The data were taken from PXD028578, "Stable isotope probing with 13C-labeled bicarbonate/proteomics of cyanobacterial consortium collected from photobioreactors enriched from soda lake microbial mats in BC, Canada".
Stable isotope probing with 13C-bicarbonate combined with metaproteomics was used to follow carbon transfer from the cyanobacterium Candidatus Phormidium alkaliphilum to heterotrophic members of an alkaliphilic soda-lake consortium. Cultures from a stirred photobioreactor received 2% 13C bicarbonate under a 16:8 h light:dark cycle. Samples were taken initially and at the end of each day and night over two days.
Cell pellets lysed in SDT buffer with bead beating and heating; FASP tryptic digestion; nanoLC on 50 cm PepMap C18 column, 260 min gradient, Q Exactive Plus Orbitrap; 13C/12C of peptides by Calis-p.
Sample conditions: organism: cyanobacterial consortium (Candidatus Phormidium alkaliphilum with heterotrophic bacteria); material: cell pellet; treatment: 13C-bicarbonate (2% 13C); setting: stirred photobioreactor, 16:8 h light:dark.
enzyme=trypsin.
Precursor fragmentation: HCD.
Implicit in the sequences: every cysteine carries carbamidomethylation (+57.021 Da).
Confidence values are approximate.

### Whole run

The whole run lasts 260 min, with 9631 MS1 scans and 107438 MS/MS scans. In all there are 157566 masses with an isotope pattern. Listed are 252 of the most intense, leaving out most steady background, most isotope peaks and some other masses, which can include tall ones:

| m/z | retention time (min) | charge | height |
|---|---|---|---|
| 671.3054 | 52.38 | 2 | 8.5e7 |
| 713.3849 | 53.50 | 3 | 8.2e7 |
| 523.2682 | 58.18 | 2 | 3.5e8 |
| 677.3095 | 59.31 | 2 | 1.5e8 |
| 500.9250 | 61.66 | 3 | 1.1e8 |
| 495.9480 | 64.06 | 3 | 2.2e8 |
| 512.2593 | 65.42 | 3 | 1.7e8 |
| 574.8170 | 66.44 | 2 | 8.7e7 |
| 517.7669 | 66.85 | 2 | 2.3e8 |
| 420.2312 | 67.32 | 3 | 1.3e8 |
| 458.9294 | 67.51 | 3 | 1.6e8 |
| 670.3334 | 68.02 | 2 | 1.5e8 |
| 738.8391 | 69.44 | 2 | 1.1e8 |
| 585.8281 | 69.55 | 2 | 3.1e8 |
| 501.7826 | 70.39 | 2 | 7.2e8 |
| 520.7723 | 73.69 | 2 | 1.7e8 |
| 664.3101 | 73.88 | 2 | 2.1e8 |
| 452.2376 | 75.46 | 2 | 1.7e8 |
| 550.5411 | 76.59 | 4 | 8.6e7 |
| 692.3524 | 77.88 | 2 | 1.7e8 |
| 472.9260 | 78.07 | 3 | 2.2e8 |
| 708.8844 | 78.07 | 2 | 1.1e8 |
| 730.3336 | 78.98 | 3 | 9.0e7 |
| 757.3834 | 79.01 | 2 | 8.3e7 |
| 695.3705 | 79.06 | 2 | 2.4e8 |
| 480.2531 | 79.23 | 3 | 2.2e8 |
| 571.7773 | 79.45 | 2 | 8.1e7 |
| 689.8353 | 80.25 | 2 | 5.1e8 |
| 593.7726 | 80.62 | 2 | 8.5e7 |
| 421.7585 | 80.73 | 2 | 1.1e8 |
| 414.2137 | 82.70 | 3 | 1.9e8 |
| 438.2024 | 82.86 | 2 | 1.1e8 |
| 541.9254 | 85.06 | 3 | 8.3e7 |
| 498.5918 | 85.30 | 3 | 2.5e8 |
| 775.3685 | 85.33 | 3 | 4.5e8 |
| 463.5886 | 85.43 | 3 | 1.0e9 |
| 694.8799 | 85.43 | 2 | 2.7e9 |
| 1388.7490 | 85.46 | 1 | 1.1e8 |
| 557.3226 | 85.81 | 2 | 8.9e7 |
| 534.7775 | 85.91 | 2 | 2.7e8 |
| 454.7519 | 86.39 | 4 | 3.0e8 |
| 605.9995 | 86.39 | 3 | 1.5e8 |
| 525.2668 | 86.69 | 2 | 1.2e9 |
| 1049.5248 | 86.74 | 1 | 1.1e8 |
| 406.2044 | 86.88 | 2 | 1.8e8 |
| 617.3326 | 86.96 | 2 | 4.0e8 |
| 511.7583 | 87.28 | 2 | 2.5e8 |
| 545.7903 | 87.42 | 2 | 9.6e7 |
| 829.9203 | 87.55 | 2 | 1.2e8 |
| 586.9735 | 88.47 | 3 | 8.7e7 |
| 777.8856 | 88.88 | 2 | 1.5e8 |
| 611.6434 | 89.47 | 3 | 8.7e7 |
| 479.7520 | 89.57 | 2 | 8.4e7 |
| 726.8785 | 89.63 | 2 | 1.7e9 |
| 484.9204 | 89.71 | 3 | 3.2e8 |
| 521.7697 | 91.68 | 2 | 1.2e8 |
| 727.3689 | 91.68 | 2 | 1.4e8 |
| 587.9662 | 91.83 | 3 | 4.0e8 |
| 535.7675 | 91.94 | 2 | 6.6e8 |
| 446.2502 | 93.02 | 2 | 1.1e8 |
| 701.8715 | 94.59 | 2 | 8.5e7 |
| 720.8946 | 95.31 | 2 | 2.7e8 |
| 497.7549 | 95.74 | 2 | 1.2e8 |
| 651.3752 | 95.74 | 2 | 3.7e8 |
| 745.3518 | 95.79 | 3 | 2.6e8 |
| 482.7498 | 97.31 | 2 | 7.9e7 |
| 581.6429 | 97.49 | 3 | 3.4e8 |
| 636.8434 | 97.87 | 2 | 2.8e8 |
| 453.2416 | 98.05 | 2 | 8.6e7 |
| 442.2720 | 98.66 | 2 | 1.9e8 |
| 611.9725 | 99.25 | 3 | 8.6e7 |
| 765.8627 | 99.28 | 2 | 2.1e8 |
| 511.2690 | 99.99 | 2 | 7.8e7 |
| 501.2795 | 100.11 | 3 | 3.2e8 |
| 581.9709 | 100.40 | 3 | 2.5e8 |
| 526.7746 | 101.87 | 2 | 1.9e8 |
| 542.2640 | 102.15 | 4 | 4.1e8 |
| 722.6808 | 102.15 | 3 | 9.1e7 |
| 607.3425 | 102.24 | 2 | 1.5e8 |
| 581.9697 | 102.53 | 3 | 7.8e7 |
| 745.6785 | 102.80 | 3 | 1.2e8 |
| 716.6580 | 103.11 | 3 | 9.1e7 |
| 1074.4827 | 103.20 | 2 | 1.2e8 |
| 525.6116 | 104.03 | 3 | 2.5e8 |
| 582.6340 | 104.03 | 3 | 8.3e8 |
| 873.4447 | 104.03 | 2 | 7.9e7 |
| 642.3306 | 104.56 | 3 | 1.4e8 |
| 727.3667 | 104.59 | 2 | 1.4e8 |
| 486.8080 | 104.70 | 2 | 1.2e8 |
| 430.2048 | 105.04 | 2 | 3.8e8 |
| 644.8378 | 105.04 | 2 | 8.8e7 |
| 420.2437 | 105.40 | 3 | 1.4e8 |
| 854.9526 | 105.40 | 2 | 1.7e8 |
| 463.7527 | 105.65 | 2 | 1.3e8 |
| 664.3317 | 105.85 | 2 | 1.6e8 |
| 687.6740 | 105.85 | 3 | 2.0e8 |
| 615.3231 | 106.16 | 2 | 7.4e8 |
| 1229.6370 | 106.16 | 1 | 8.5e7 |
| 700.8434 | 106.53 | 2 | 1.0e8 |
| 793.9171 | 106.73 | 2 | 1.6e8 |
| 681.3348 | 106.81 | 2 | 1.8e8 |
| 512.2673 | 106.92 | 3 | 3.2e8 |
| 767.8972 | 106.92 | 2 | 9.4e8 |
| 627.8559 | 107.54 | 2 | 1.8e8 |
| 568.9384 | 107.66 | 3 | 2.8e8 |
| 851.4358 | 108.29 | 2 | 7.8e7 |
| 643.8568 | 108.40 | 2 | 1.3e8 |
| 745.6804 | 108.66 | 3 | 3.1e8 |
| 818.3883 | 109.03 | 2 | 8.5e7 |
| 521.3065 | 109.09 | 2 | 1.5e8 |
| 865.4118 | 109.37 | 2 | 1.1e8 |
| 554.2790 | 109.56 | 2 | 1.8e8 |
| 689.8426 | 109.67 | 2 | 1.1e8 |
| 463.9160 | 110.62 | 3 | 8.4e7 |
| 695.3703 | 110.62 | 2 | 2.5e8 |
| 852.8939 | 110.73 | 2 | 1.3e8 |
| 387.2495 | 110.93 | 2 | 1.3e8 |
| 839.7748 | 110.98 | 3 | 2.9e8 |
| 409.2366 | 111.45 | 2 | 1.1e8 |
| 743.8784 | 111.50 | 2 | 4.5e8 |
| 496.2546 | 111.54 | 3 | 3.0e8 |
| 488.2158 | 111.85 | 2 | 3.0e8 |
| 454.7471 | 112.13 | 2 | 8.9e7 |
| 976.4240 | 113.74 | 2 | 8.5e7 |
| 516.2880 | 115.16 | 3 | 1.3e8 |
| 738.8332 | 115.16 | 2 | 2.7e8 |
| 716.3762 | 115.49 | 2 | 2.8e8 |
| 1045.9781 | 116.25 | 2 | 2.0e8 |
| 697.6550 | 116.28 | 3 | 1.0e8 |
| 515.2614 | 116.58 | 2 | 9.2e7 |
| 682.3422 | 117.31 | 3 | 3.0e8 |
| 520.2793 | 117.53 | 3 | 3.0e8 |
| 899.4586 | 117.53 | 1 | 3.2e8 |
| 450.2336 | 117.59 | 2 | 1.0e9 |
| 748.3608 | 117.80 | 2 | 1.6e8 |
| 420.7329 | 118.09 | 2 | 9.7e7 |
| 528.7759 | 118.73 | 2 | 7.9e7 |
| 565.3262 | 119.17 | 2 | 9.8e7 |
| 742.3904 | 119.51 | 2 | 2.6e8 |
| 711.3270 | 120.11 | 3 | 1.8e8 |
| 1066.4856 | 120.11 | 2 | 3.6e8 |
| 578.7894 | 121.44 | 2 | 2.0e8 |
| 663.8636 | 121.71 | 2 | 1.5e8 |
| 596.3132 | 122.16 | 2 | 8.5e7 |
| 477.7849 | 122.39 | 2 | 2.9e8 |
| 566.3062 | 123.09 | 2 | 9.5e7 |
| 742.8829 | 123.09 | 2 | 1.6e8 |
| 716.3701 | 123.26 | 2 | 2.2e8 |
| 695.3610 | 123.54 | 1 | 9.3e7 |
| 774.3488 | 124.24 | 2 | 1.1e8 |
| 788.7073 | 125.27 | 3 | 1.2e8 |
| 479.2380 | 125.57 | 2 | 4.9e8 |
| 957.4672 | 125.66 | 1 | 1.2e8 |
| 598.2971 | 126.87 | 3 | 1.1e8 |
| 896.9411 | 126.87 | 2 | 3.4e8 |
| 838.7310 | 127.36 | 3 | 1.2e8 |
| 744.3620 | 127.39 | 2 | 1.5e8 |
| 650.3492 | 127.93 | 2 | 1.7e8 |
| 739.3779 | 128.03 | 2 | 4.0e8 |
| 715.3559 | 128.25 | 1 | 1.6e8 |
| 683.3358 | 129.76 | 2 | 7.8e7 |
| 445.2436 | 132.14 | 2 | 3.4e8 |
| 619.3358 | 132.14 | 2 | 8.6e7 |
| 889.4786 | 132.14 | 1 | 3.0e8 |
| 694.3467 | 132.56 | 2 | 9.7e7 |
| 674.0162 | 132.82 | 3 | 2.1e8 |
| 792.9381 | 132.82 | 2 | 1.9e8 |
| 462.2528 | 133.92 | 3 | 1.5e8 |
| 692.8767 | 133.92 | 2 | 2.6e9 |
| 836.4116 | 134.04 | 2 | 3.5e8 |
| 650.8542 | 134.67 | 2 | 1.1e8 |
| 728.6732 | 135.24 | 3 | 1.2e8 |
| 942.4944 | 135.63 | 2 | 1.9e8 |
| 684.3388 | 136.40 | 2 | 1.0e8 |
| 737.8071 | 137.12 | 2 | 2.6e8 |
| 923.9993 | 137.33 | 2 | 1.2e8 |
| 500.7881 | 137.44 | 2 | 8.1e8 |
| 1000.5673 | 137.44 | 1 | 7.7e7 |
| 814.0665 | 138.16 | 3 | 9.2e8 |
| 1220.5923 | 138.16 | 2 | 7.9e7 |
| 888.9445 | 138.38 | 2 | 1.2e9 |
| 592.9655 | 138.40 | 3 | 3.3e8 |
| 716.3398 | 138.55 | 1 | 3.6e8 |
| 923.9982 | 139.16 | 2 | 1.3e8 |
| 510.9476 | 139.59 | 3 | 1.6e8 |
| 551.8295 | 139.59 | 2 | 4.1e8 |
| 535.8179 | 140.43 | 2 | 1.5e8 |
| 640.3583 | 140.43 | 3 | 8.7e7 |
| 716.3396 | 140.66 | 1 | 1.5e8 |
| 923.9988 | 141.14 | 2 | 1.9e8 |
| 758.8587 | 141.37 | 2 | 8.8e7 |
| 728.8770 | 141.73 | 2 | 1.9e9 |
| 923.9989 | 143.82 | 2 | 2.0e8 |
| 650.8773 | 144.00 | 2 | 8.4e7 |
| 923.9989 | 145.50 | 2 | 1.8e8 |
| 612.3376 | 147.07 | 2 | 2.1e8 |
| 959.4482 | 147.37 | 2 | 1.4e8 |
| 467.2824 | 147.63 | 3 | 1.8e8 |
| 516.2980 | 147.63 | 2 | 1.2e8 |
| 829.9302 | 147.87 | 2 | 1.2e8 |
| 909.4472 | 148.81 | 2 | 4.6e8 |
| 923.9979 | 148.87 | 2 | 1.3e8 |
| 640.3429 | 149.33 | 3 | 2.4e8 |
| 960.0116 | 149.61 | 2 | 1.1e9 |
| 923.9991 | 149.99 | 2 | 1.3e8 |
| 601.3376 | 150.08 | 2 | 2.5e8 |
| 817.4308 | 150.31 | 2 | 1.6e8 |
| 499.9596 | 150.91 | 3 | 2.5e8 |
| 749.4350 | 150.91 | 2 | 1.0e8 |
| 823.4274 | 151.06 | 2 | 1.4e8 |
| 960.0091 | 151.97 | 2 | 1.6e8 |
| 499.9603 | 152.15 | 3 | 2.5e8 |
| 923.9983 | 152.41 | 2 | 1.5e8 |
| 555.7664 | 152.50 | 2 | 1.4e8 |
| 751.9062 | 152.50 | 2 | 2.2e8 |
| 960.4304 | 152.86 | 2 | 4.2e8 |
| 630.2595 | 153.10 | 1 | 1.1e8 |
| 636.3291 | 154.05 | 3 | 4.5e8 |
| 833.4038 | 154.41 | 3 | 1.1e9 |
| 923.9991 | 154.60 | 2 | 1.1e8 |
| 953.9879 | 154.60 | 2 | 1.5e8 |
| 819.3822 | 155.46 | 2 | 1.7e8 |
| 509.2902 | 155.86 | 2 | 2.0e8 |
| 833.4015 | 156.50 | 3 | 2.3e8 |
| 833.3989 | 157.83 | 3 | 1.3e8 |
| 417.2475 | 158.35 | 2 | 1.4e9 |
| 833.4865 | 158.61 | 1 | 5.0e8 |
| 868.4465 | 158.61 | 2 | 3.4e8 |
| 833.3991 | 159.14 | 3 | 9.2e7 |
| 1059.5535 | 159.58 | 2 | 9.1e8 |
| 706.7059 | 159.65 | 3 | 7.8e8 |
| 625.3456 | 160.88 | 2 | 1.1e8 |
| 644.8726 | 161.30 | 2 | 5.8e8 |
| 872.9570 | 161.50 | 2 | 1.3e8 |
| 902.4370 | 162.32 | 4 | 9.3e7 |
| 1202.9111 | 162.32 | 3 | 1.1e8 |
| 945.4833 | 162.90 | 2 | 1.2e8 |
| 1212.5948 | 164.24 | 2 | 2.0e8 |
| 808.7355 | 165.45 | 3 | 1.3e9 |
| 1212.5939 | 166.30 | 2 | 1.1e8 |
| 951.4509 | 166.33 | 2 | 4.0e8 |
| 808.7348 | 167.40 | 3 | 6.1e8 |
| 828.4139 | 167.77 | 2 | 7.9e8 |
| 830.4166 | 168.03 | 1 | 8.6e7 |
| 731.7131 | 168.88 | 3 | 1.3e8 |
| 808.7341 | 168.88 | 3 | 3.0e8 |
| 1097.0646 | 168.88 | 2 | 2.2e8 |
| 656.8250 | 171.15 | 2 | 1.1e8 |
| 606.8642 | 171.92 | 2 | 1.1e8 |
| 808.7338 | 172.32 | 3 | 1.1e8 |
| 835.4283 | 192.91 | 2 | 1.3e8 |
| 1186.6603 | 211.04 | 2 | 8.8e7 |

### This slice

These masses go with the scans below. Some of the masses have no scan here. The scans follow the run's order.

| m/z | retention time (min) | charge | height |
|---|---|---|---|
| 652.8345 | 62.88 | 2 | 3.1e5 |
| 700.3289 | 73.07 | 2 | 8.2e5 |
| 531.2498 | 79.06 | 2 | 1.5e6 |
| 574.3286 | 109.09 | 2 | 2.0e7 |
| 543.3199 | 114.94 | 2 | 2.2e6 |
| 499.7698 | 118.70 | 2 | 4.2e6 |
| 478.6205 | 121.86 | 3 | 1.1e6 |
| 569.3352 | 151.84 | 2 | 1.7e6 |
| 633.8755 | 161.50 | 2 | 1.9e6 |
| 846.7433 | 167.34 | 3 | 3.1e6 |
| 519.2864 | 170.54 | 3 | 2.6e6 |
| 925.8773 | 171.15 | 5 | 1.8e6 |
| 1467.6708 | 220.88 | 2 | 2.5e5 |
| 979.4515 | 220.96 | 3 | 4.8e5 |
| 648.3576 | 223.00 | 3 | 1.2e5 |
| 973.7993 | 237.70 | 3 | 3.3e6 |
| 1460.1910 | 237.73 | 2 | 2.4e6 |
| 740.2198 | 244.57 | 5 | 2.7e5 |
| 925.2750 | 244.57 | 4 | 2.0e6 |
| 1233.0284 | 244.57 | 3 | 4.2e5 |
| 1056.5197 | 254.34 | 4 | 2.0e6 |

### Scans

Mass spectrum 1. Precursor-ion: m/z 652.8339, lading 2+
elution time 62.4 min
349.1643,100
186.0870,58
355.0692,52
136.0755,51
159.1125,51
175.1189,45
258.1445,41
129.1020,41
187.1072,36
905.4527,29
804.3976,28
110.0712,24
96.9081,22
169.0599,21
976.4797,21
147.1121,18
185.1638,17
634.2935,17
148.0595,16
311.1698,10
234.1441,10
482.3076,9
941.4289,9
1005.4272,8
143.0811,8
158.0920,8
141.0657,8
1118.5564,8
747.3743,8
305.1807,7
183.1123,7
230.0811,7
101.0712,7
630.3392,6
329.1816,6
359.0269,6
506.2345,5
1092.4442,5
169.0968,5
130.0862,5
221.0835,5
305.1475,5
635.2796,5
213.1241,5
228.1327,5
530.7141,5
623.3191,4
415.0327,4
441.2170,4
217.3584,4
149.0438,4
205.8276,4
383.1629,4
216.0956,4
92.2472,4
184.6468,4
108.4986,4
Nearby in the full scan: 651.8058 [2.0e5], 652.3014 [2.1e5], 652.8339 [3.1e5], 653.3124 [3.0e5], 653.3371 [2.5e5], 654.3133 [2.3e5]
Peak assignments:
  147.11 y1 +K
  506.23 y4 +CAQ
  634.29 y5 +Q
  747.37 y6 +L
  804.40 y7 +G
  905.45 y8 +T
  976.48 y9 +A
  1118.56 y11 +AA
  187.11 b2 +SV
  258.14 b3 +A
  329.18 b4 +A
  129.10 y1-H2O
  130.09 y1-NH3
  169.10 b2-H2O
  311.17 b4-H2O
  941.43 b10-H2O
  159.11 a2
  101.07 imm(Q)
Top candidate: SVAAATGLQCAQK
Chance of being right: 0.99

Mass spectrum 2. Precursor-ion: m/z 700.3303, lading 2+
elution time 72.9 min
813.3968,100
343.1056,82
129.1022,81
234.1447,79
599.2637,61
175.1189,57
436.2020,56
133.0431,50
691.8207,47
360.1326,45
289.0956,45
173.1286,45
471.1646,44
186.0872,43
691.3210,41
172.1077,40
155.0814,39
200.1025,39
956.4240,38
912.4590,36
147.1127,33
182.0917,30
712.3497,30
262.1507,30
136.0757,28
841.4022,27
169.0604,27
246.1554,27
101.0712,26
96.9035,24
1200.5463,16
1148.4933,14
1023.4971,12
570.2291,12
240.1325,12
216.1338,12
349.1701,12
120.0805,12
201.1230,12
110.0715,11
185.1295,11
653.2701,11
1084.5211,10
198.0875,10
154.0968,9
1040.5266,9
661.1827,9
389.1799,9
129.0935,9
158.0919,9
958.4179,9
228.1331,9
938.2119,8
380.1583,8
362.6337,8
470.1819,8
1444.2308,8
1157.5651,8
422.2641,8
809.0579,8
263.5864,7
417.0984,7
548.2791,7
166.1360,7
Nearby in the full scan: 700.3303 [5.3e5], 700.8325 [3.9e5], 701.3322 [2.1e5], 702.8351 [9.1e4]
Peak assignments:
  147.11 y1 +K
  234.14 y2 +S
  349.17 y3 +D
  436.20 y4 +S
  599.26 y5 +Y
  712.35 y6 +L
  813.40 y7 +T
  912.46 y8 +V
  1040.53 y9 +Q
  1200.55 y10 +C
  200.10 b2 +QA
  360.13 b3 +C
  129.10 y1-H2O
  216.13 y2-H2O
  1023.50 y9-NH3
  182.09 b2-H2O
  343.11 b3-NH3
  470.18 b4-H2O
  471.16 b4-NH3
  570.23 b5-NH3
  1148.49 b10-H2O
  101.07 a1
  172.11 a2
  691.32 precursor-H2O^2+
  691.82 precursor-NH3^2+
  173.13 VT-CO internal
  201.12 VT internal
  228.13 QV internal
  289.10 CQ internal
  133.04 imm(C(cam))
  136.08 imm(Y)
Top candidate: QACQVTLYSDSK
Chance of being right: 0.99

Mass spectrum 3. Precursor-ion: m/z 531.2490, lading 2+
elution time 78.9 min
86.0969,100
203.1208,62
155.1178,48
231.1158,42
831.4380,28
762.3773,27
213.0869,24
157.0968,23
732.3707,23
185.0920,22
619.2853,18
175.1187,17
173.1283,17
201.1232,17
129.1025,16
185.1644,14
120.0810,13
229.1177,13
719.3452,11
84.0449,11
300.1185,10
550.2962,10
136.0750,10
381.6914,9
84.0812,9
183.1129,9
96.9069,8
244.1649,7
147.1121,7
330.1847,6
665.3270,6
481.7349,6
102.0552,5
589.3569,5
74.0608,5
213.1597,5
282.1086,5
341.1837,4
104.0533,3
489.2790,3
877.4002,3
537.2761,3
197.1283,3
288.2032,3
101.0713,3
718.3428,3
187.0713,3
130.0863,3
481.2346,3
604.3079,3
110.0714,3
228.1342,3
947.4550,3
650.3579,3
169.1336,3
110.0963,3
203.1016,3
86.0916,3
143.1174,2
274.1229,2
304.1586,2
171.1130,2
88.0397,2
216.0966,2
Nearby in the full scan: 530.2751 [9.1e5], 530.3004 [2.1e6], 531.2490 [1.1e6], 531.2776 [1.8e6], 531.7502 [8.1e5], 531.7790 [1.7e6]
Peak assignments:
  175.12 y1 +R
  304.16 y2 +E
  550.30 y4 +FV
  665.33 y5 +D
  762.38 y6 +P
  381.69 y6^2+
  877.40 y7 +D
  185.09 b2 +SP
  300.12 b3 +D
  282.11 b3-H2O
  157.10 a2
  84.04 imm(E-H2O)
  88.04 imm(D)
  102.06 imm(E)
  120.08 imm(F)
Top candidate: SPDPDFVER
Chance of being right: 0.99
Probable co-eluting peptide: VMVICTNPK (2+), giving y1 147.11, b2 231.12, y2 244.16, b3 330.18, y5 619.29, y6 732.37, y7 831.44

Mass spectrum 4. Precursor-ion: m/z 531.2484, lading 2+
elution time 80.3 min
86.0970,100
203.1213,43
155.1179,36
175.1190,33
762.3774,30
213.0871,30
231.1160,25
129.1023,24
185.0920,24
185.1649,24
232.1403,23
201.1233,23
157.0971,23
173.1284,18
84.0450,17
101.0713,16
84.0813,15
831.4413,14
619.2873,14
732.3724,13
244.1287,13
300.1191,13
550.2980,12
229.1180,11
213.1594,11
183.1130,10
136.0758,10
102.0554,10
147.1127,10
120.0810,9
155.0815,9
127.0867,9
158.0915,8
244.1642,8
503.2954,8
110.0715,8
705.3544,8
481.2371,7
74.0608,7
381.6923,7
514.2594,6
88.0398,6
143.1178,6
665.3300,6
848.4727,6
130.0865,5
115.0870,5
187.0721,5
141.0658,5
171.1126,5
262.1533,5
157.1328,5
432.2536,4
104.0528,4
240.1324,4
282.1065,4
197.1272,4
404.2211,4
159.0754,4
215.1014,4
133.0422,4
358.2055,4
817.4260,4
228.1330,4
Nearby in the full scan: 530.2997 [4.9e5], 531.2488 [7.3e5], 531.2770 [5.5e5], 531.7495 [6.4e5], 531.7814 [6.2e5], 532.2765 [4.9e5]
Same precursor as scan 3. Recurring here: scan 3's b2, b3, y1, y4, y5, y6 and y6^2+.
Peak assignments:
  175.12 y1 +R
  550.30 y4 +FVE
  665.33 y5 +D
  762.38 y6 +P
  381.69 y6^2+
  185.09 b2 +SP
  300.12 b3 +D
  158.09 y1-NH3
  282.11 b3-H2O
  157.10 a2
  84.05 imm(E-H2O)
  88.04 imm(D)
  102.06 imm(E)
  120.08 imm(F)
Top candidate: SPDPDFVER
Chance of being right: 0.99

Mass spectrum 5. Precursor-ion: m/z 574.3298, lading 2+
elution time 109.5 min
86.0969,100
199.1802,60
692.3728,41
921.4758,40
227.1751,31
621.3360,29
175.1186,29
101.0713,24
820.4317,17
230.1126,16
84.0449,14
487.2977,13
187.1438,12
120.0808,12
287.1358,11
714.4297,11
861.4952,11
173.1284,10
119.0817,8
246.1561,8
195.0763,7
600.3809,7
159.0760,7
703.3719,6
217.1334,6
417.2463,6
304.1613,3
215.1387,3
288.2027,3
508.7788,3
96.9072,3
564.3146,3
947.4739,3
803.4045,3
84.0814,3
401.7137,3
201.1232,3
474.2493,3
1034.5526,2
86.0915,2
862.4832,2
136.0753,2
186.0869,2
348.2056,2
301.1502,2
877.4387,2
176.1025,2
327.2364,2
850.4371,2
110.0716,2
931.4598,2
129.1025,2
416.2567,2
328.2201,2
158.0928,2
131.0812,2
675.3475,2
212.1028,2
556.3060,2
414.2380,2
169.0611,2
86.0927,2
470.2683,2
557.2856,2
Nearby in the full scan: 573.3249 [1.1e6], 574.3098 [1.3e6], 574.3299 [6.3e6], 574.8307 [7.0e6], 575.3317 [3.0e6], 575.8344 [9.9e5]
Peak assignments:
  175.12 y1 +R
  304.16 y2 +E
  417.25 y3 +I
  564.31 y4 +F
  621.34 y5 +G
  692.37 y6 +A
  820.43 y7 +Q
  921.48 y8 +T
  1034.55 y9 +L
  227.18 b2 +IL
  328.22 b3 +T
  158.09 y1-NH3
  287.14 y2-NH3
  675.35 y6-NH3
  803.40 y7-NH3
  401.71 y7-H2O^2+
  508.78 y9-H2O^2+
  199.18 a2
  187.14 LT-CO internal
  212.10 TQ-H2O internal
  215.14 LT internal
  230.11 TQ internal
  301.15 TQA internal
  84.04 imm(E-H2O)
  86.10 imm(L/I)
  101.07 imm(Q)
  120.08 imm(F)
Top candidate: ILTQAGFIER
Chance of being right: 0.99

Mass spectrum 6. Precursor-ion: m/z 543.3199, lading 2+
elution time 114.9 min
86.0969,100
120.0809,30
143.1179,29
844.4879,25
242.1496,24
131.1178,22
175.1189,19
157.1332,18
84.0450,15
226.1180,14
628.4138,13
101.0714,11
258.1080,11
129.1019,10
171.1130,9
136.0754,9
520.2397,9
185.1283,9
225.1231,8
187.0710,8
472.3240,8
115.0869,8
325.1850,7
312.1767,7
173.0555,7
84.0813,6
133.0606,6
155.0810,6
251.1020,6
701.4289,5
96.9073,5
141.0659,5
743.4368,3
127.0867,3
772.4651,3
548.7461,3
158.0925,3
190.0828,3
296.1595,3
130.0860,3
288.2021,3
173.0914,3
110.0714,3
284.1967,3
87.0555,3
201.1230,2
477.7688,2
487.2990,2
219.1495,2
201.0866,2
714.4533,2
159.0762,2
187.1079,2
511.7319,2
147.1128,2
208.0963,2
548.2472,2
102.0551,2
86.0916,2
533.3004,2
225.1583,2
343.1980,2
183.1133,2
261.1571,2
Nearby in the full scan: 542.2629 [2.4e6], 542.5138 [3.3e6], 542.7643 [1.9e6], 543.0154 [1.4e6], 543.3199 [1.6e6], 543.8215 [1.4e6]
Peak assignments:
  175.12 y1 +R
  288.20 y2 +L
  472.32 y4 +AL
  628.41 y6 +GV
  743.44 y7 +D
  844.49 y8 +T
  242.15 b2 +LQ
  343.20 b3 +T
  158.09 y1-NH3
  477.77 y9-H2O^2+
  225.12 b2-NH3
  325.19 b3-H2O
  284.20 VAL internal
  84.05 imm(Q-NH3)
  86.10 imm(L/I)
  101.07 imm(Q)
Top candidate: LQTDGVALLR
Chance of being right: 0.99

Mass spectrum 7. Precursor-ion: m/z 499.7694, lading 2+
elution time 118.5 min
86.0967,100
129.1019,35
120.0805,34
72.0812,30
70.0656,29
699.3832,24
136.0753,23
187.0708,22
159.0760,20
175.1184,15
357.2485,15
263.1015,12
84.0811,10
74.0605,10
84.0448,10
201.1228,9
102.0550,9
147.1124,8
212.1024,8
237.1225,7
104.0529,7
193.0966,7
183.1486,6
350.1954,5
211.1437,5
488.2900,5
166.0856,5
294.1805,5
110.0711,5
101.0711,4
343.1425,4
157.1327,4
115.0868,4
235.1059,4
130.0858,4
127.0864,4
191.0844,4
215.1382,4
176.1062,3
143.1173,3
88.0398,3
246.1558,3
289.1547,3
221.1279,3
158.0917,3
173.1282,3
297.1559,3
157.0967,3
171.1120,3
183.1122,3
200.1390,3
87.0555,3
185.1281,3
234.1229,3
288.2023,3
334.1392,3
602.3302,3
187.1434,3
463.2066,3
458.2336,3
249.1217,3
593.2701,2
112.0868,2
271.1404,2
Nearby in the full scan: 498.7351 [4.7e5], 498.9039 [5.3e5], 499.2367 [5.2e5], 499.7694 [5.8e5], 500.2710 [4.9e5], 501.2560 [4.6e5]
Peak assignments:
  147.11 y1 +K
  357.25 y3 +PI
  488.29 y4 +M
  602.33 y5 +N
  699.38 y6 +P
  350.20 y6^2+
  187.07 b2 +DA
  129.10 y1-H2O
  130.09 y1-NH3
  88.04 a1
  159.08 a2
  157.13 AL-CO internal
  183.15 LP-CO internal
  185.13 AL internal
  211.14 LP internal
  212.10 PN internal
  343.14 PNM internal
  70.07 imm(P)
  84.08 imm(K-NH3)
  86.10 imm(L/I)
  87.06 imm(N)
  104.05 imm(M)
Top candidate: DALPNMPIK
Chance of being right: 0.99

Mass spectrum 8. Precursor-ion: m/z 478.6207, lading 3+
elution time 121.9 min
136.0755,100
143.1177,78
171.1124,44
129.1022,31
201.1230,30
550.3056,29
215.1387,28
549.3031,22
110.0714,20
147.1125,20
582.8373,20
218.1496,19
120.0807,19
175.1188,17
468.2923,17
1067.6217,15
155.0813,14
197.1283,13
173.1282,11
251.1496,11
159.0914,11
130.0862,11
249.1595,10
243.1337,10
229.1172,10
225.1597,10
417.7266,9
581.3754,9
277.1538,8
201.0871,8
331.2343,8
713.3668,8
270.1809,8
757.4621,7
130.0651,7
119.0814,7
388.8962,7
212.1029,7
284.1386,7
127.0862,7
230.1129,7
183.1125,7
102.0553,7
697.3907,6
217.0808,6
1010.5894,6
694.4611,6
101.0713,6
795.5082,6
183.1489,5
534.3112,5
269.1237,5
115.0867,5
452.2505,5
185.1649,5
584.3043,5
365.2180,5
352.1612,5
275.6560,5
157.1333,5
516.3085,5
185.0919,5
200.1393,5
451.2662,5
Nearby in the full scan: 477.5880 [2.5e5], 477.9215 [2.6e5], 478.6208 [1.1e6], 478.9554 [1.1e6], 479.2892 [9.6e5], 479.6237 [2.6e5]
Peak assignments:
  147.11 y1 +K
  218.15 y2 +A
  331.23 y3 +L
  468.29 y4 +H
  581.38 y5 +I
  694.46 y6 +L
  795.51 y7 +T
  1010.59 y10 +GGT
  1067.62 y11 +G
  534.31 y11^2+
  582.84 y12^2+ +P
  388.90 y12^3+
  171.11 b2 +GI
  270.18 b3 +V
  129.10 y1-H2O
  130.09 y1-NH3
  200.14 y2-H2O
  201.12 y2-NH3
  451.27 y4-NH3
  143.12 a2
  212.10 PGG internal
  269.12 PGGG internal
  110.07 imm(H)
Top candidate: GIVPGGGTTLIHLAK
Chance of being right: 0.99

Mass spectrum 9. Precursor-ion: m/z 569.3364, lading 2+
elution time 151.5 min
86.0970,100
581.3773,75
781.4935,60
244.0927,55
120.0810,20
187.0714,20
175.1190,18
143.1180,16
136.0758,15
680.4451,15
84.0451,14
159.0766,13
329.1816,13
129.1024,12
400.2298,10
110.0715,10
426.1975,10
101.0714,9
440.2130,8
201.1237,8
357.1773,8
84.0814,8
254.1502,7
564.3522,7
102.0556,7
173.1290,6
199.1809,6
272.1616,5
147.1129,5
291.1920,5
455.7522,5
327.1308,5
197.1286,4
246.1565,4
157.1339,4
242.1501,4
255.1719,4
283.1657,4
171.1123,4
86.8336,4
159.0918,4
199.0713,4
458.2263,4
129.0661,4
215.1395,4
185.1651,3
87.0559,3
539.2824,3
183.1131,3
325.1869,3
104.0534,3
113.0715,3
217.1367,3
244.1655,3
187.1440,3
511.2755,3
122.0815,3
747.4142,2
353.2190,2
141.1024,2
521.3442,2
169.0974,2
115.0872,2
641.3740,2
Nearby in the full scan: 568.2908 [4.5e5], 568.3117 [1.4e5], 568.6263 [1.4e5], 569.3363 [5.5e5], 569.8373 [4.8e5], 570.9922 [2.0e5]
Peak assignments:
  175.12 y1 +R
  581.38 y5
  291.19 y5^2+
  680.45 y6 +V
  781.49 y7 +T
  187.07 b2 +DA
  244.09 b3 +G
  357.18 b4 +I
  458.23 b5 +T
  564.35 y5-NH3
  440.21 b5-H2O
  539.28 b6-H2O
  159.08 a2
  329.18 a4
  101.07 AG-CO internal
  129.07 AG internal
  143.12 GI-CO internal
  171.11 GI internal
  173.13 TV-CO internal
  183.11 TV-H2O internal
  187.14 IT-CO internal
  197.13 VP internal
  201.12 TV internal
  215.14 IT internal
  242.15 AGI internal
  254.15 GIT-H2O internal
  272.16 GIT internal
  86.10 imm(L/I)
Top candidate: DAGITVPPVLR
Chance of being right: 0.99

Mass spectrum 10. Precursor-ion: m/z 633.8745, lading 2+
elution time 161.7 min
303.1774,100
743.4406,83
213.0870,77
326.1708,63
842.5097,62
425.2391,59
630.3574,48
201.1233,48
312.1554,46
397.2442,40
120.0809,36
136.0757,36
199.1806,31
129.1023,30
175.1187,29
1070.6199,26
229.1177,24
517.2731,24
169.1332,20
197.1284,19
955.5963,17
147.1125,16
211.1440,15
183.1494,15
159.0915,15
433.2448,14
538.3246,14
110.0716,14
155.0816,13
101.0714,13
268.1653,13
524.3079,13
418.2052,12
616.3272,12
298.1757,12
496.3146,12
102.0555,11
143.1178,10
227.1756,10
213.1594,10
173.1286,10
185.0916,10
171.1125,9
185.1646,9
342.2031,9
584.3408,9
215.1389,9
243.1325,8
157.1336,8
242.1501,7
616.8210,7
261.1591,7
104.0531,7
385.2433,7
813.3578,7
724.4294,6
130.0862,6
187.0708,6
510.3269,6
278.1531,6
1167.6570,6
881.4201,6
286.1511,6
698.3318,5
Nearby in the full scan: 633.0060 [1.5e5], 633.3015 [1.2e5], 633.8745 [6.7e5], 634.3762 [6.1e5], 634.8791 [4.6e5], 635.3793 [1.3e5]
Peak assignments:
  175.12 y1 +R
  303.18 y2 +Q
  418.21 y3 +D
  517.27 y4 +V
  630.36 y5 +L
  743.44 y6 +I
  842.51 y7 +V
  955.60 y8 +I
  1070.62 y9 +D
  584.34 y10^2+ +P
  197.13 b2 +VP
  312.16 b3 +D
  425.24 b4 +I
  524.31 b5 +V
  286.15 y2-NH3
  169.13 a2
  397.24 a4
  496.31 a5
  185.09 PD-CO internal
  185.16 IV-CO internal
  199.18 IL-CO internal
  201.12 DI-CO internal
  213.09 PD internal
  213.16 IV internal
  227.18 IL internal
  229.12 DI internal
  326.17 PDI internal
  538.32 PDIVI internal
  101.07 imm(Q)
Top candidate: VPDIVILVDQR
Chance of being right: 0.99

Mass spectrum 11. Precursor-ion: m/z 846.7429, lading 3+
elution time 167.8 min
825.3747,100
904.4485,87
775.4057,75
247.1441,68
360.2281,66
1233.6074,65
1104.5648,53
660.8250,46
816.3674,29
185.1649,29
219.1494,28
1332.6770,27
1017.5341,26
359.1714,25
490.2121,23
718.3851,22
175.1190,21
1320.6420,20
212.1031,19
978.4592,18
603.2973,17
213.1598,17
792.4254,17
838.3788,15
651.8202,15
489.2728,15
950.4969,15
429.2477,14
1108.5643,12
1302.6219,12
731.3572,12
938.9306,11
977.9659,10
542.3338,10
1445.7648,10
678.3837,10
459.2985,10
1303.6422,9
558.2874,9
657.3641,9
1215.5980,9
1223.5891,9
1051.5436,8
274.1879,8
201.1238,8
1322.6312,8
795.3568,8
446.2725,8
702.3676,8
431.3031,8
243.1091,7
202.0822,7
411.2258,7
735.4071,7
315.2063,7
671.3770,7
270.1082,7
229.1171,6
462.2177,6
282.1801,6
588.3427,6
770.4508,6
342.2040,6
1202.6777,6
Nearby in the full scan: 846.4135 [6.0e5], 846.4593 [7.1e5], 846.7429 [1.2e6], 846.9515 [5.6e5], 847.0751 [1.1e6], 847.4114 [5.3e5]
Peak assignments:
  678.38 y6
  735.41 y7 +G
  792.43 y8 +G
  950.50 y10 +GT
  1051.54 y11 +T
  1108.56 y12 +G
  1223.59 y13 +N[Deamidated]
  1320.64 y14 +P
  660.83 y14^2+
  213.16 b2 +VI
  702.37 b6
  718.39 y7-NH3
  775.41 y8-NH3
  603.30 y13-H2O^2+
  1302.62 y14-H2O
  651.82 y14-H2O^2+
  185.16 a2
  212.10 GGP internal
  243.11 QGG internal
  270.11 PN[Deamidated]G internal
  359.17 PNF internal
  490.21 PNFM internal
  731.36 PNFMIQ internal
Top candidate: VIPNFMIQGGCPN[Deamidated]GTGTGGPGYTIK via the M+1 peak
Chance of being right: 0.90

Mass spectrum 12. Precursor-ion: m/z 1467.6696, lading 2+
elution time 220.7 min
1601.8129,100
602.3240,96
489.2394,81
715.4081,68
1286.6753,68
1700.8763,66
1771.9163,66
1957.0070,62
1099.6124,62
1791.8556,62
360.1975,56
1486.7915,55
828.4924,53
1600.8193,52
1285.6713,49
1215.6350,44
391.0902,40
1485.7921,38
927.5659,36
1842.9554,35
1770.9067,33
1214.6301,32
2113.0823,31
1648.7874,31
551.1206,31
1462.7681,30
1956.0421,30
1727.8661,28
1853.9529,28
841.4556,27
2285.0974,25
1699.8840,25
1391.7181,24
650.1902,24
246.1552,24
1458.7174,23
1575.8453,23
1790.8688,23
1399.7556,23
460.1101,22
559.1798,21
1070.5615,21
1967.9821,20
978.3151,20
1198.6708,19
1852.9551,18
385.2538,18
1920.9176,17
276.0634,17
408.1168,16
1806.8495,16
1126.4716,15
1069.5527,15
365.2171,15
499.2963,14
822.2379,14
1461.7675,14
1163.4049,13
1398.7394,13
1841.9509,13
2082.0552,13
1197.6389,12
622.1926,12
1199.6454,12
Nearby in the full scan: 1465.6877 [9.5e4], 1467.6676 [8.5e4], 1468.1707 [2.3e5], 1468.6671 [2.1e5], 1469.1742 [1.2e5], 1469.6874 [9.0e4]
Peak assignments:
  365.22 y3 +FAK
  1790.87 y16
  1126.47 b10-H2O
Top candidate: IAVEGDEN[Deamidated]WEPM[Oxidation]TEFLEGSSAFLFAK
Chance of being right: 0.55

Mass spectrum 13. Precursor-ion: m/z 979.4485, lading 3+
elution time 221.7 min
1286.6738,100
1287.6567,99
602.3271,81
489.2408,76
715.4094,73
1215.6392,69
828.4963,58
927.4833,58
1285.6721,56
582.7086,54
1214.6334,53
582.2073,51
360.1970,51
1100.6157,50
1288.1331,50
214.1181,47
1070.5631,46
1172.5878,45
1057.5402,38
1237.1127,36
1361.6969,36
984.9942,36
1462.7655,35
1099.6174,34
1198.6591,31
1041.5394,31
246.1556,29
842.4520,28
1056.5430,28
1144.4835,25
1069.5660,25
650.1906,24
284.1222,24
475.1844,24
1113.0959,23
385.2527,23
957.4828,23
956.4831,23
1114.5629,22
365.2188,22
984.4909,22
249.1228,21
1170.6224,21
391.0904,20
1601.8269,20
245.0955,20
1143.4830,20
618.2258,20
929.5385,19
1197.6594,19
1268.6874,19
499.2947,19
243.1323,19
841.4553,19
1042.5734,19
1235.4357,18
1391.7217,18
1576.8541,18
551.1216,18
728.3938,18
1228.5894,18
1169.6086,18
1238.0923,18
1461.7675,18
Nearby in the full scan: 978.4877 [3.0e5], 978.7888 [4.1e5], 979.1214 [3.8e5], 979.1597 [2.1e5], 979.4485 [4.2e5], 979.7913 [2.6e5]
Peak assignments:
  365.22 y3 +FAK
  927.48 y9
  1056.54 y10 +E
  1169.61 y11 +L
  1144.48 b10
  1057.54 y10 iso1
Top candidate: IAVEGDEN[Deamidated]WEPM[Oxidation]TEFLEGSSAFLFAK via the M+2 peak
Chance of being right: 0.35
Next best: IAVEGDENWEPM[Oxidation]TEFLEGSSAFLFAK via the M+3 peak, 0.25

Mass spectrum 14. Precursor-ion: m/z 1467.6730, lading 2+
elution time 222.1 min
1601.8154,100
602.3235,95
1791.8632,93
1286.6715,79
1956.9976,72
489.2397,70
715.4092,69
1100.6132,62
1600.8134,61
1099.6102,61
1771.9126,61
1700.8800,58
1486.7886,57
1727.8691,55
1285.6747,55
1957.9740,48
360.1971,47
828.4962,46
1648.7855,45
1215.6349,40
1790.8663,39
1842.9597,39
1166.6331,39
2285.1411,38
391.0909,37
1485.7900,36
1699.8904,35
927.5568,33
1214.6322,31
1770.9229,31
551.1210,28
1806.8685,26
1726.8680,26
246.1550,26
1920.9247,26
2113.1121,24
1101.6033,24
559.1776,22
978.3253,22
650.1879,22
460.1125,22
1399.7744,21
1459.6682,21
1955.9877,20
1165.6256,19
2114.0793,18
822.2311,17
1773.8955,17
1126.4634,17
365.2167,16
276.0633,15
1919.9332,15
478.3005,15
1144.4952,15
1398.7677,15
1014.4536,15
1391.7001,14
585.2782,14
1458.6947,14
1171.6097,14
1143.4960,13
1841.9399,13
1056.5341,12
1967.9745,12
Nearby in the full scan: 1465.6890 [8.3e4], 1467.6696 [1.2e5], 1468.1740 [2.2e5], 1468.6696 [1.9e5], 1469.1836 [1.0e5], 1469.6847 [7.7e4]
Peak assignments:
  365.22 y3 +FAK
  478.30 y4 +L
  1056.53 y10
  1790.87 y16
  1919.93 y17 +E
  585.28 b6
  1014.45 b9 +ENW
  1143.50 b10 +E
  1726.87 y16-CH4SO
  1126.46 b10-NH3
  1144.50 b10 iso1
  1727.87 y16-CH4SO iso1
  1791.86 y16 iso1
  1920.92 y17 iso1
Top candidate: IAVEGDENWEPM[Oxidation]TEFLEGSSAFLFAK via the M+1 peak
Chance of being right: 0.55
Next best: IAVEGDEN[Deamidated]WEPM[Oxidation]TEFLEGSSAFLFAK, 0.05

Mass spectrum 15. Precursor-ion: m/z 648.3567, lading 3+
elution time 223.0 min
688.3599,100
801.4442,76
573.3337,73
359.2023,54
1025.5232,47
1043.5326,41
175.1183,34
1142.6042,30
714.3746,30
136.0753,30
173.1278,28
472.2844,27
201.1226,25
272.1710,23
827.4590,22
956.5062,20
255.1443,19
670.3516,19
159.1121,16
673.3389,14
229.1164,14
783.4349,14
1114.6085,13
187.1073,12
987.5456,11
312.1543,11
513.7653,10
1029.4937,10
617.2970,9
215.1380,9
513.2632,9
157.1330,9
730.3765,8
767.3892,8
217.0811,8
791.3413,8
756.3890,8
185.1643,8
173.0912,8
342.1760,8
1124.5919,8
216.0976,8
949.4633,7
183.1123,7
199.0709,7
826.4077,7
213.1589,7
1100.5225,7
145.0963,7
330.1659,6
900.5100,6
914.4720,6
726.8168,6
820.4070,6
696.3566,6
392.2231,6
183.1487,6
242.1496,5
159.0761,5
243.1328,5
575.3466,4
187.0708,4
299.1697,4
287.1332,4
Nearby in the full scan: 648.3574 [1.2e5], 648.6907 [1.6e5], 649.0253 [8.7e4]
Peak assignments:
  175.12 y1 +R
  272.17 y2 +P
  359.20 y3 +S
  472.28 y4 +L
  573.33 y5 +T
  688.36 y6 +D
  801.44 y7 +L
  900.51 y8 +V
  987.55 y9 +S
  201.12 b2 +SL
  714.37 b6
  827.46 b7 +L
  956.51 b8 +E
  1043.53 b9 +S
  1142.60 b10 +V
  255.14 y2-NH3
  342.18 y3-NH3
  670.35 y6-H2O
  783.43 y7-H2O
  392.22 y7-H2O^2+
  183.11 b2-H2O
  1025.52 b9-H2O
  513.26 b9-H2O^2+
  1124.59 b10-H2O
  173.13 a2
  1114.61 a10
  159.11 SV-CO internal
  185.16 VL-CO internal
  187.11 SV internal
  199.07 ES-H2O internal
  213.16 VL internal
  215.14 TL internal
  217.08 ES internal
  229.12 DL internal
  243.13 LE internal
  312.15 LES-H2O internal
  330.17 LES internal
  513.77 b9-H2O^2+ iso1
Top candidate: SLLREDLESVLDTLSPR
Chance of being right: 0.90

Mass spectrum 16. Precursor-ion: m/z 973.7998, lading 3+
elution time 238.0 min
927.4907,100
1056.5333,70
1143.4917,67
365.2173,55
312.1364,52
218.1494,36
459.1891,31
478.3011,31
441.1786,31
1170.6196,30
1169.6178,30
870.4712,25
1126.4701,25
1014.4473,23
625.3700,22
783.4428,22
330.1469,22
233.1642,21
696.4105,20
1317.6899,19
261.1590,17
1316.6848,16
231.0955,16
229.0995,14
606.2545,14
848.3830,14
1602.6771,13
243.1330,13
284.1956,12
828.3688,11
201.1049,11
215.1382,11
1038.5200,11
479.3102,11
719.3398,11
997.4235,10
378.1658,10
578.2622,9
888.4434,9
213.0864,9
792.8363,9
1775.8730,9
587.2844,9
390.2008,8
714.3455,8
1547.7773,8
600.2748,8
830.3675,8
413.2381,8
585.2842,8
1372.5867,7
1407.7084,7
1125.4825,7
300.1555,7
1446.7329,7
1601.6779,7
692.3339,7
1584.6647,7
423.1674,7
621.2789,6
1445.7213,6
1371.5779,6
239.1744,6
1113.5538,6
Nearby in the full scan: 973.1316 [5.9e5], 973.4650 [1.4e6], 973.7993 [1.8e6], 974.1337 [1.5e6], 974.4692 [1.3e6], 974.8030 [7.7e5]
Peak assignments:
  218.15 y2 +AK
  365.22 y3 +F
  478.30 y4 +L
  625.37 y5 +F
  696.41 y6 +A
  783.44 y7 +S
  870.47 y8 +S
  927.49 y9 +G
  1056.53 y10 +E
  1169.62 y11 +L
  1316.68 y12 +F
  1445.72 y13 +E
  284.20 b3 +IAV
  413.24 b4 +E
  585.28 b6 +GD
  828.37 b8 +EN
  1014.45 b9 +W
  1143.49 b10 +E
  1371.58 b12 +PM
  1601.68 b14 +TE
  1038.52 y10-H2O
  997.42 b9-NH3
  1125.48 b10-H2O
  1126.47 b10-NH3
  1584.66 b14-NH3
  201.10 PM-CO internal
  213.09 TE-H2O internal
  215.14 LE-CO internal
  229.10 PM internal
  231.10 TE internal
  233.16 FL-CO internal
  243.13 LE internal
  261.16 FL internal
  300.16 AVE internal
  312.14 PMT-H2O internal
  330.15 PMT internal
  378.17 TEF internal
  390.20 EFL internal
  459.19 EPMT internal
  606.25 PMTEF internal
  719.34 PMTEFL internal
  1170.62 y11 iso1
  1317.69 y12 iso1
  1372.59 b12 iso1
  1446.73 y13 iso1
  1602.68 b14 iso1
Top candidate: IAVEGDENWEPMTEFLEGSSAFLFAK via the M+2 peak
Chance of being right: 0.99

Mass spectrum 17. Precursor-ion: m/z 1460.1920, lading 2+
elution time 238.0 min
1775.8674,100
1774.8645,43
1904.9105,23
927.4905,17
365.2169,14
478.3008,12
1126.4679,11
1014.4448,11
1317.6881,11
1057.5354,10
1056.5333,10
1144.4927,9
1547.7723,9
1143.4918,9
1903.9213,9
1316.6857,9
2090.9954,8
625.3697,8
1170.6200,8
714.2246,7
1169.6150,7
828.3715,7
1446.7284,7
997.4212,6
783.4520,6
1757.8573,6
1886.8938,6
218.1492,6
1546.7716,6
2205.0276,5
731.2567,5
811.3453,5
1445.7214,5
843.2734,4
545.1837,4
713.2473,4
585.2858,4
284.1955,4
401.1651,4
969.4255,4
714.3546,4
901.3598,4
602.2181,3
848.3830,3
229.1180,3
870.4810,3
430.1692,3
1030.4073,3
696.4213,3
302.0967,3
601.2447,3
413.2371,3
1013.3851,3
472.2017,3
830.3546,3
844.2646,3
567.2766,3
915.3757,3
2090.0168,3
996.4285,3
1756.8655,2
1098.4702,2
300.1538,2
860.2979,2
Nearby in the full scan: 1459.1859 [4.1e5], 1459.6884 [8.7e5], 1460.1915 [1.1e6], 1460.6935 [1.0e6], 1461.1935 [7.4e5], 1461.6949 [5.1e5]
Peak assignments:
  218.15 y2 +AK
  365.22 y3 +F
  478.30 y4 +L
  625.37 y5 +F
  927.49 y9
  1056.53 y10 +E
  1169.62 y11 +L
  1316.69 y12 +F
  1445.72 y13 +E
  1546.77 y14 +T
  1774.86 y16 +PM
  1903.92 y17 +E
  284.20 b3 +IAV
  413.24 b4 +E
  585.29 b6 +GD
  828.37 b8 +EN
  1014.44 b9 +W
  1143.49 b10 +E
  714.35 y13-H2O^2+
  1756.87 y16-H2O
  1886.89 y17-NH3
  567.28 b6-H2O
  811.35 b8-NH3
  997.42 b9-NH3
  1126.47 b10-NH3
  229.12 VE internal
  300.15 AVE internal
  302.10 EGD internal
  401.17 VEGD internal
  430.17 ENW internal
  1057.54 y10 iso1
  1144.49 b10 iso1
  1170.62 y11 iso1
  1317.69 y12 iso1
  1446.73 y13 iso1
  1547.77 y14 iso1
  1757.86 y16-H2O iso1
  1775.87 y16 iso1
  1904.91 y17 iso1
Top candidate: IAVEGDENWEPMTEFLEGSSAFLFAK via the M+2 peak
Chance of being right: 0.99

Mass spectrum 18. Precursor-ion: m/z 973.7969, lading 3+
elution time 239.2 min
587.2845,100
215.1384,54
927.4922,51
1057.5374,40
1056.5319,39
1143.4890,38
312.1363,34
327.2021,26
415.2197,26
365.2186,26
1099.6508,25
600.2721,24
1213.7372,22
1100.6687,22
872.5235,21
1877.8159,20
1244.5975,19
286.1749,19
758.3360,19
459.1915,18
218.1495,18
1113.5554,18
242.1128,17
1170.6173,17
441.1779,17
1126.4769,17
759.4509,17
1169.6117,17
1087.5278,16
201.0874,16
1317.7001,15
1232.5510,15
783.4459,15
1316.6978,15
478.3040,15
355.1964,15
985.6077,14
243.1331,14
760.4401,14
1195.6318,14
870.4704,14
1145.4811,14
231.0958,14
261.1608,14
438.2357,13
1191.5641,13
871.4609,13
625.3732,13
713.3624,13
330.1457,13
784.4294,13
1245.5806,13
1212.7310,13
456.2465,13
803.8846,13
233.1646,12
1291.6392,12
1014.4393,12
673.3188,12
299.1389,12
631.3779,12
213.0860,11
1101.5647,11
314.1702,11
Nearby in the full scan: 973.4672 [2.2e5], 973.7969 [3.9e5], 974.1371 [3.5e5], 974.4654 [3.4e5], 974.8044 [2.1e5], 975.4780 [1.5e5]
Peak assignments:
  218.15 y2 +AK
  365.22 y3 +F
  478.30 y4 +L
  625.37 y5 +F
  783.45 y7 +SA
  870.47 y8 +S
  927.49 y9 +G
  1056.53 y10 +E
  1169.61 y11 +L
  1316.70 y12 +F
  1014.44 b9
  1143.49 b10 +E
  1126.48 b10-NH3
  312.14 PMT-H2O internal
  330.15 PMT internal
  459.19 EPMT internal
  1057.54 y10 iso1
  1170.62 y11 iso1
  1317.70 y12 iso1
Top candidate: IAVEGDENWEPMTEFLEGSSAFLFAK via the M+2 peak
Chance of being right: 0.90

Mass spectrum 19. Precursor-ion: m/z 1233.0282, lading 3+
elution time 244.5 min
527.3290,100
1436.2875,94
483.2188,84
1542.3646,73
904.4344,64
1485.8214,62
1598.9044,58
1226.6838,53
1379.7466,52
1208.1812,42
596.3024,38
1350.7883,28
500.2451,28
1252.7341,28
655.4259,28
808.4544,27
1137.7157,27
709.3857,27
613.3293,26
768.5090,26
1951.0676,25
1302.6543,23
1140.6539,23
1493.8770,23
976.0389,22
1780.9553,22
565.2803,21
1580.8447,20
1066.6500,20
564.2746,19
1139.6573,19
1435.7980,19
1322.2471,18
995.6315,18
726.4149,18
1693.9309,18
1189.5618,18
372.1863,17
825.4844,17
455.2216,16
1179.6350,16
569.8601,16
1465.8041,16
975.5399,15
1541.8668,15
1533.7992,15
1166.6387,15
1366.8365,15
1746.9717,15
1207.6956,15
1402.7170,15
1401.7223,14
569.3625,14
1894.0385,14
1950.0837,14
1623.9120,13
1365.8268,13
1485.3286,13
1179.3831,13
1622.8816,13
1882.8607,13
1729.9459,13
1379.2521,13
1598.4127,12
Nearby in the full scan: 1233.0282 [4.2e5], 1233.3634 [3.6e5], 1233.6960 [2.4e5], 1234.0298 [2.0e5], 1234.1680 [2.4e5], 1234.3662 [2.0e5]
Peak assignments:
  527.33 y5
  655.43 y6 +K
  768.51 y7 +L
  995.63 y9 +NI
  1137.72 y11 +AA
  569.36 y11^2+
  1252.73 y12 +D
  1365.83 y13 +I
  1493.88 y15 +GA
  1693.93 y17 +AE
  1950.08 y21
  975.54 y21^2+
  1207.70 y25^2+
  1379.25 y28^2+ +DEV
  1435.80 y29^2+ +I
  1485.33 y30^2+ +V
  1541.87 y31^2+ +L
  1598.41 y32^2+ +I
  500.25 b5
  613.33 b6 +I
  726.41 b7 +L
  825.48 b8 +V
  1746.97 y18-H2O
  483.22 b5-NH3
  596.30 b6-NH3
  709.39 b7-NH3
  808.45 b8-NH3
  1401.72 b13-NH3
  1226.68 precursor-NH3^3+
  372.19 ASNV internal
  569.86 y11^2+ iso1
  976.04 y21^2+ iso1
  1366.84 y13 iso1
  1379.75 y28^2+ iso1
  1402.72 b13-NH3 iso1
  1436.29 y29^2+ iso1
  1485.82 y30^2+ iso1
  1542.36 y31^2+ iso1
  1598.90 y32^2+ iso1
Top candidate: QASNVILVIDEVHTLIGAGAAEGAIDAANILKPALAR via the M+2 peak
Chance of being right: 0.90

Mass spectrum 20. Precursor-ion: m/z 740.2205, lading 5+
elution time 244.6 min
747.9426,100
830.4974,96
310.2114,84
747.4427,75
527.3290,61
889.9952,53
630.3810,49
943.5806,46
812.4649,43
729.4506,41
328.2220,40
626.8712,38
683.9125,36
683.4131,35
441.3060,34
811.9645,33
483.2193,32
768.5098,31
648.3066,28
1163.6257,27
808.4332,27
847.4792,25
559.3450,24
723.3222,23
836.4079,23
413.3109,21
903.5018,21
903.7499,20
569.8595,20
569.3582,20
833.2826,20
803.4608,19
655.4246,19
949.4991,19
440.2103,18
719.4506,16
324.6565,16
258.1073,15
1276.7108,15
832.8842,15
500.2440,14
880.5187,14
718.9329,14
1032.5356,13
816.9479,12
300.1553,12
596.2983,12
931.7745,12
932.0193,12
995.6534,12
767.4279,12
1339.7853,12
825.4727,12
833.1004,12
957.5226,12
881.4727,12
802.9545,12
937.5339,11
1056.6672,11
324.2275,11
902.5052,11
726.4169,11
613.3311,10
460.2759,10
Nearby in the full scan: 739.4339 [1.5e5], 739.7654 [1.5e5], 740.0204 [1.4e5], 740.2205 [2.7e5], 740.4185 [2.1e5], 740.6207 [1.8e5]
Peak assignments:
  527.33 y5
  655.42 y6 +K
  328.22 y6^2+
  768.51 y7 +L
  441.31 y8^2+ +I
  569.36 y11^2+ +AAN
  626.87 y12^2+ +D
  683.41 y13^2+ +I
  718.93 y14^2+ +A
  747.44 y15^2+ +G
  811.96 y16^2+ +E
  847.48 y17^2+ +A
  957.52 y29^3+
  500.24 b5
  613.33 b6 +I
  726.42 b7 +L
  825.47 b8 +V
  816.95 b15^2+
  937.53 b18^2+ +IGA
  802.95 y16-H2O^2+
  803.46 y16-NH3^2+
  902.51 y19-H2O^2+
  483.22 b5-NH3
  596.30 b6-NH3
  808.43 b15-NH3^2+
  258.11 AEG internal
  300.16 AID internal
  569.86 y11^2+ iso1
  683.91 y13^2+ iso1
  747.94 y15^2+ iso1
  812.46 y16^2+ iso1
Top candidate: QASNVILVIDEVHTLIGAGAAEGAIDAANILKPALAR via the M+2 peak
Chance of being right: 0.99

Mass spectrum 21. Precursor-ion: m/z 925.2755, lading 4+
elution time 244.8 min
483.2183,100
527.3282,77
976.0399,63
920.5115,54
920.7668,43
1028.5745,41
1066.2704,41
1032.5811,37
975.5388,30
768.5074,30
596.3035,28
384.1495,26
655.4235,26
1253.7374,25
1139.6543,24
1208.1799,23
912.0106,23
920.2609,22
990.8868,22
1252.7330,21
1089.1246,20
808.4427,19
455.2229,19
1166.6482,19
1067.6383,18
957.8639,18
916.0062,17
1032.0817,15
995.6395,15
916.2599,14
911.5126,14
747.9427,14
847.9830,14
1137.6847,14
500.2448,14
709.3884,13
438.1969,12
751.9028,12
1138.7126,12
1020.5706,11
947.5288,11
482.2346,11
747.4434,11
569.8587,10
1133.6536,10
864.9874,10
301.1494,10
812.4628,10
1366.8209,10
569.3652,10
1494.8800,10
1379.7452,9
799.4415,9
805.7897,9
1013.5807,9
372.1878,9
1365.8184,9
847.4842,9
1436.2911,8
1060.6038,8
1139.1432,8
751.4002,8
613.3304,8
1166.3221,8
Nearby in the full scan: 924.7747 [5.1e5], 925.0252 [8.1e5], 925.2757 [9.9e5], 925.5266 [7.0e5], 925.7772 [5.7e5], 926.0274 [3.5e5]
Peak assignments:
  527.33 y5
  655.42 y6 +K
  768.51 y7 +L
  995.64 y9 +NI
  1252.73 y12 +DAA
  1365.82 y13 +I
  747.44 y15^2+ +GA
  847.48 y17^2+ +AE
  911.51 y19^2+ +GA
  975.54 y21^2+ +GA
  1032.08 y22^2+ +I
  1139.14 y24^2+ +TL
  500.24 b5
  613.33 b6 +I
  384.15 b4-NH3
  482.23 b5-H2O
  483.22 b5-NH3
  596.30 b6-NH3
  709.39 b7-NH3
  751.40 b14-H2O^2+
  920.26 precursor-NH3^4+
  301.15 SNV internal
  372.19 ASNV internal
  747.94 y15^2+ iso1
  751.90 b14-H2O^2+ iso1
  847.98 y17^2+ iso1
  912.01 y19^2+ iso1
  920.51 precursor-NH3^4+ iso1
  920.77 precursor-NH3^4+ iso2
  976.04 y21^2+ iso1
  1032.58 y22^2+ iso1
  1139.65 y24^2+ iso1
  1253.74 y12 iso1
  1366.82 y13 iso1
Top candidate: QASNVILVIDEVHTLIGAGAAEGAIDAANILKPALAR via the M+3 peak
Chance of being right: 0.90

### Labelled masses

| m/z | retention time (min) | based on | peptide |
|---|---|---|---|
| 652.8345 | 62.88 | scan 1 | SVAAATGLQCAQK |
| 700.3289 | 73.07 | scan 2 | QACQVTLYSDSK |
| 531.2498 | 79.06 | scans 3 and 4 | SPDPDFVER |
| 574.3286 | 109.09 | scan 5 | ILTQAGFIER |
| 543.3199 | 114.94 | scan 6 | LQTDGVALLR |
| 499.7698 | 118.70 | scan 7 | DALPNMPIK |
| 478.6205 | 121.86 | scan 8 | GIVPGGGTTLIHLAK |
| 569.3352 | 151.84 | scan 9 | DAGITVPPVLR |
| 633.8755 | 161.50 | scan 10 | VPDIVILVDQR |
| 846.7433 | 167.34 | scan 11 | VIPNFMIQGGCPN[Deamidated]GTGTGGPGYTIK via the M+1 peak |
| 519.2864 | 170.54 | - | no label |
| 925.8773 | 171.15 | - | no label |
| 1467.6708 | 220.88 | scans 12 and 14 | IAVEGDEN[Deamidated]WEPM[Oxidation]TEFLEGSSAFLFAK (uncertain) |
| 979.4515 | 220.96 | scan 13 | IAVEGDEN[Deamidated]WEPM[Oxidation]TEFLEGSSAFLFAK via the M+2 peak (only a guess) |
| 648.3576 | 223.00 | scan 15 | SLLREDLESVLDTLSPR |
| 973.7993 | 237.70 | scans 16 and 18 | IAVEGDENWEPMTEFLEGSSAFLFAK via the M+2 peak |
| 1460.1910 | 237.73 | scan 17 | IAVEGDENWEPMTEFLEGSSAFLFAK via the M+2 peak |
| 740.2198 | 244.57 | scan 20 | QASNVILVIDEVHTLIGAGAAEGAIDAANILKPALAR via the M+2 peak |
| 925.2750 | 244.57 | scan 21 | QASNVILVIDEVHTLIGAGAAEGAIDAANILKPALAR via the M+3 peak |
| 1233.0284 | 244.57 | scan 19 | QASNVILVIDEVHTLIGAGAAEGAIDAANILKPALAR via the M+2 peak |
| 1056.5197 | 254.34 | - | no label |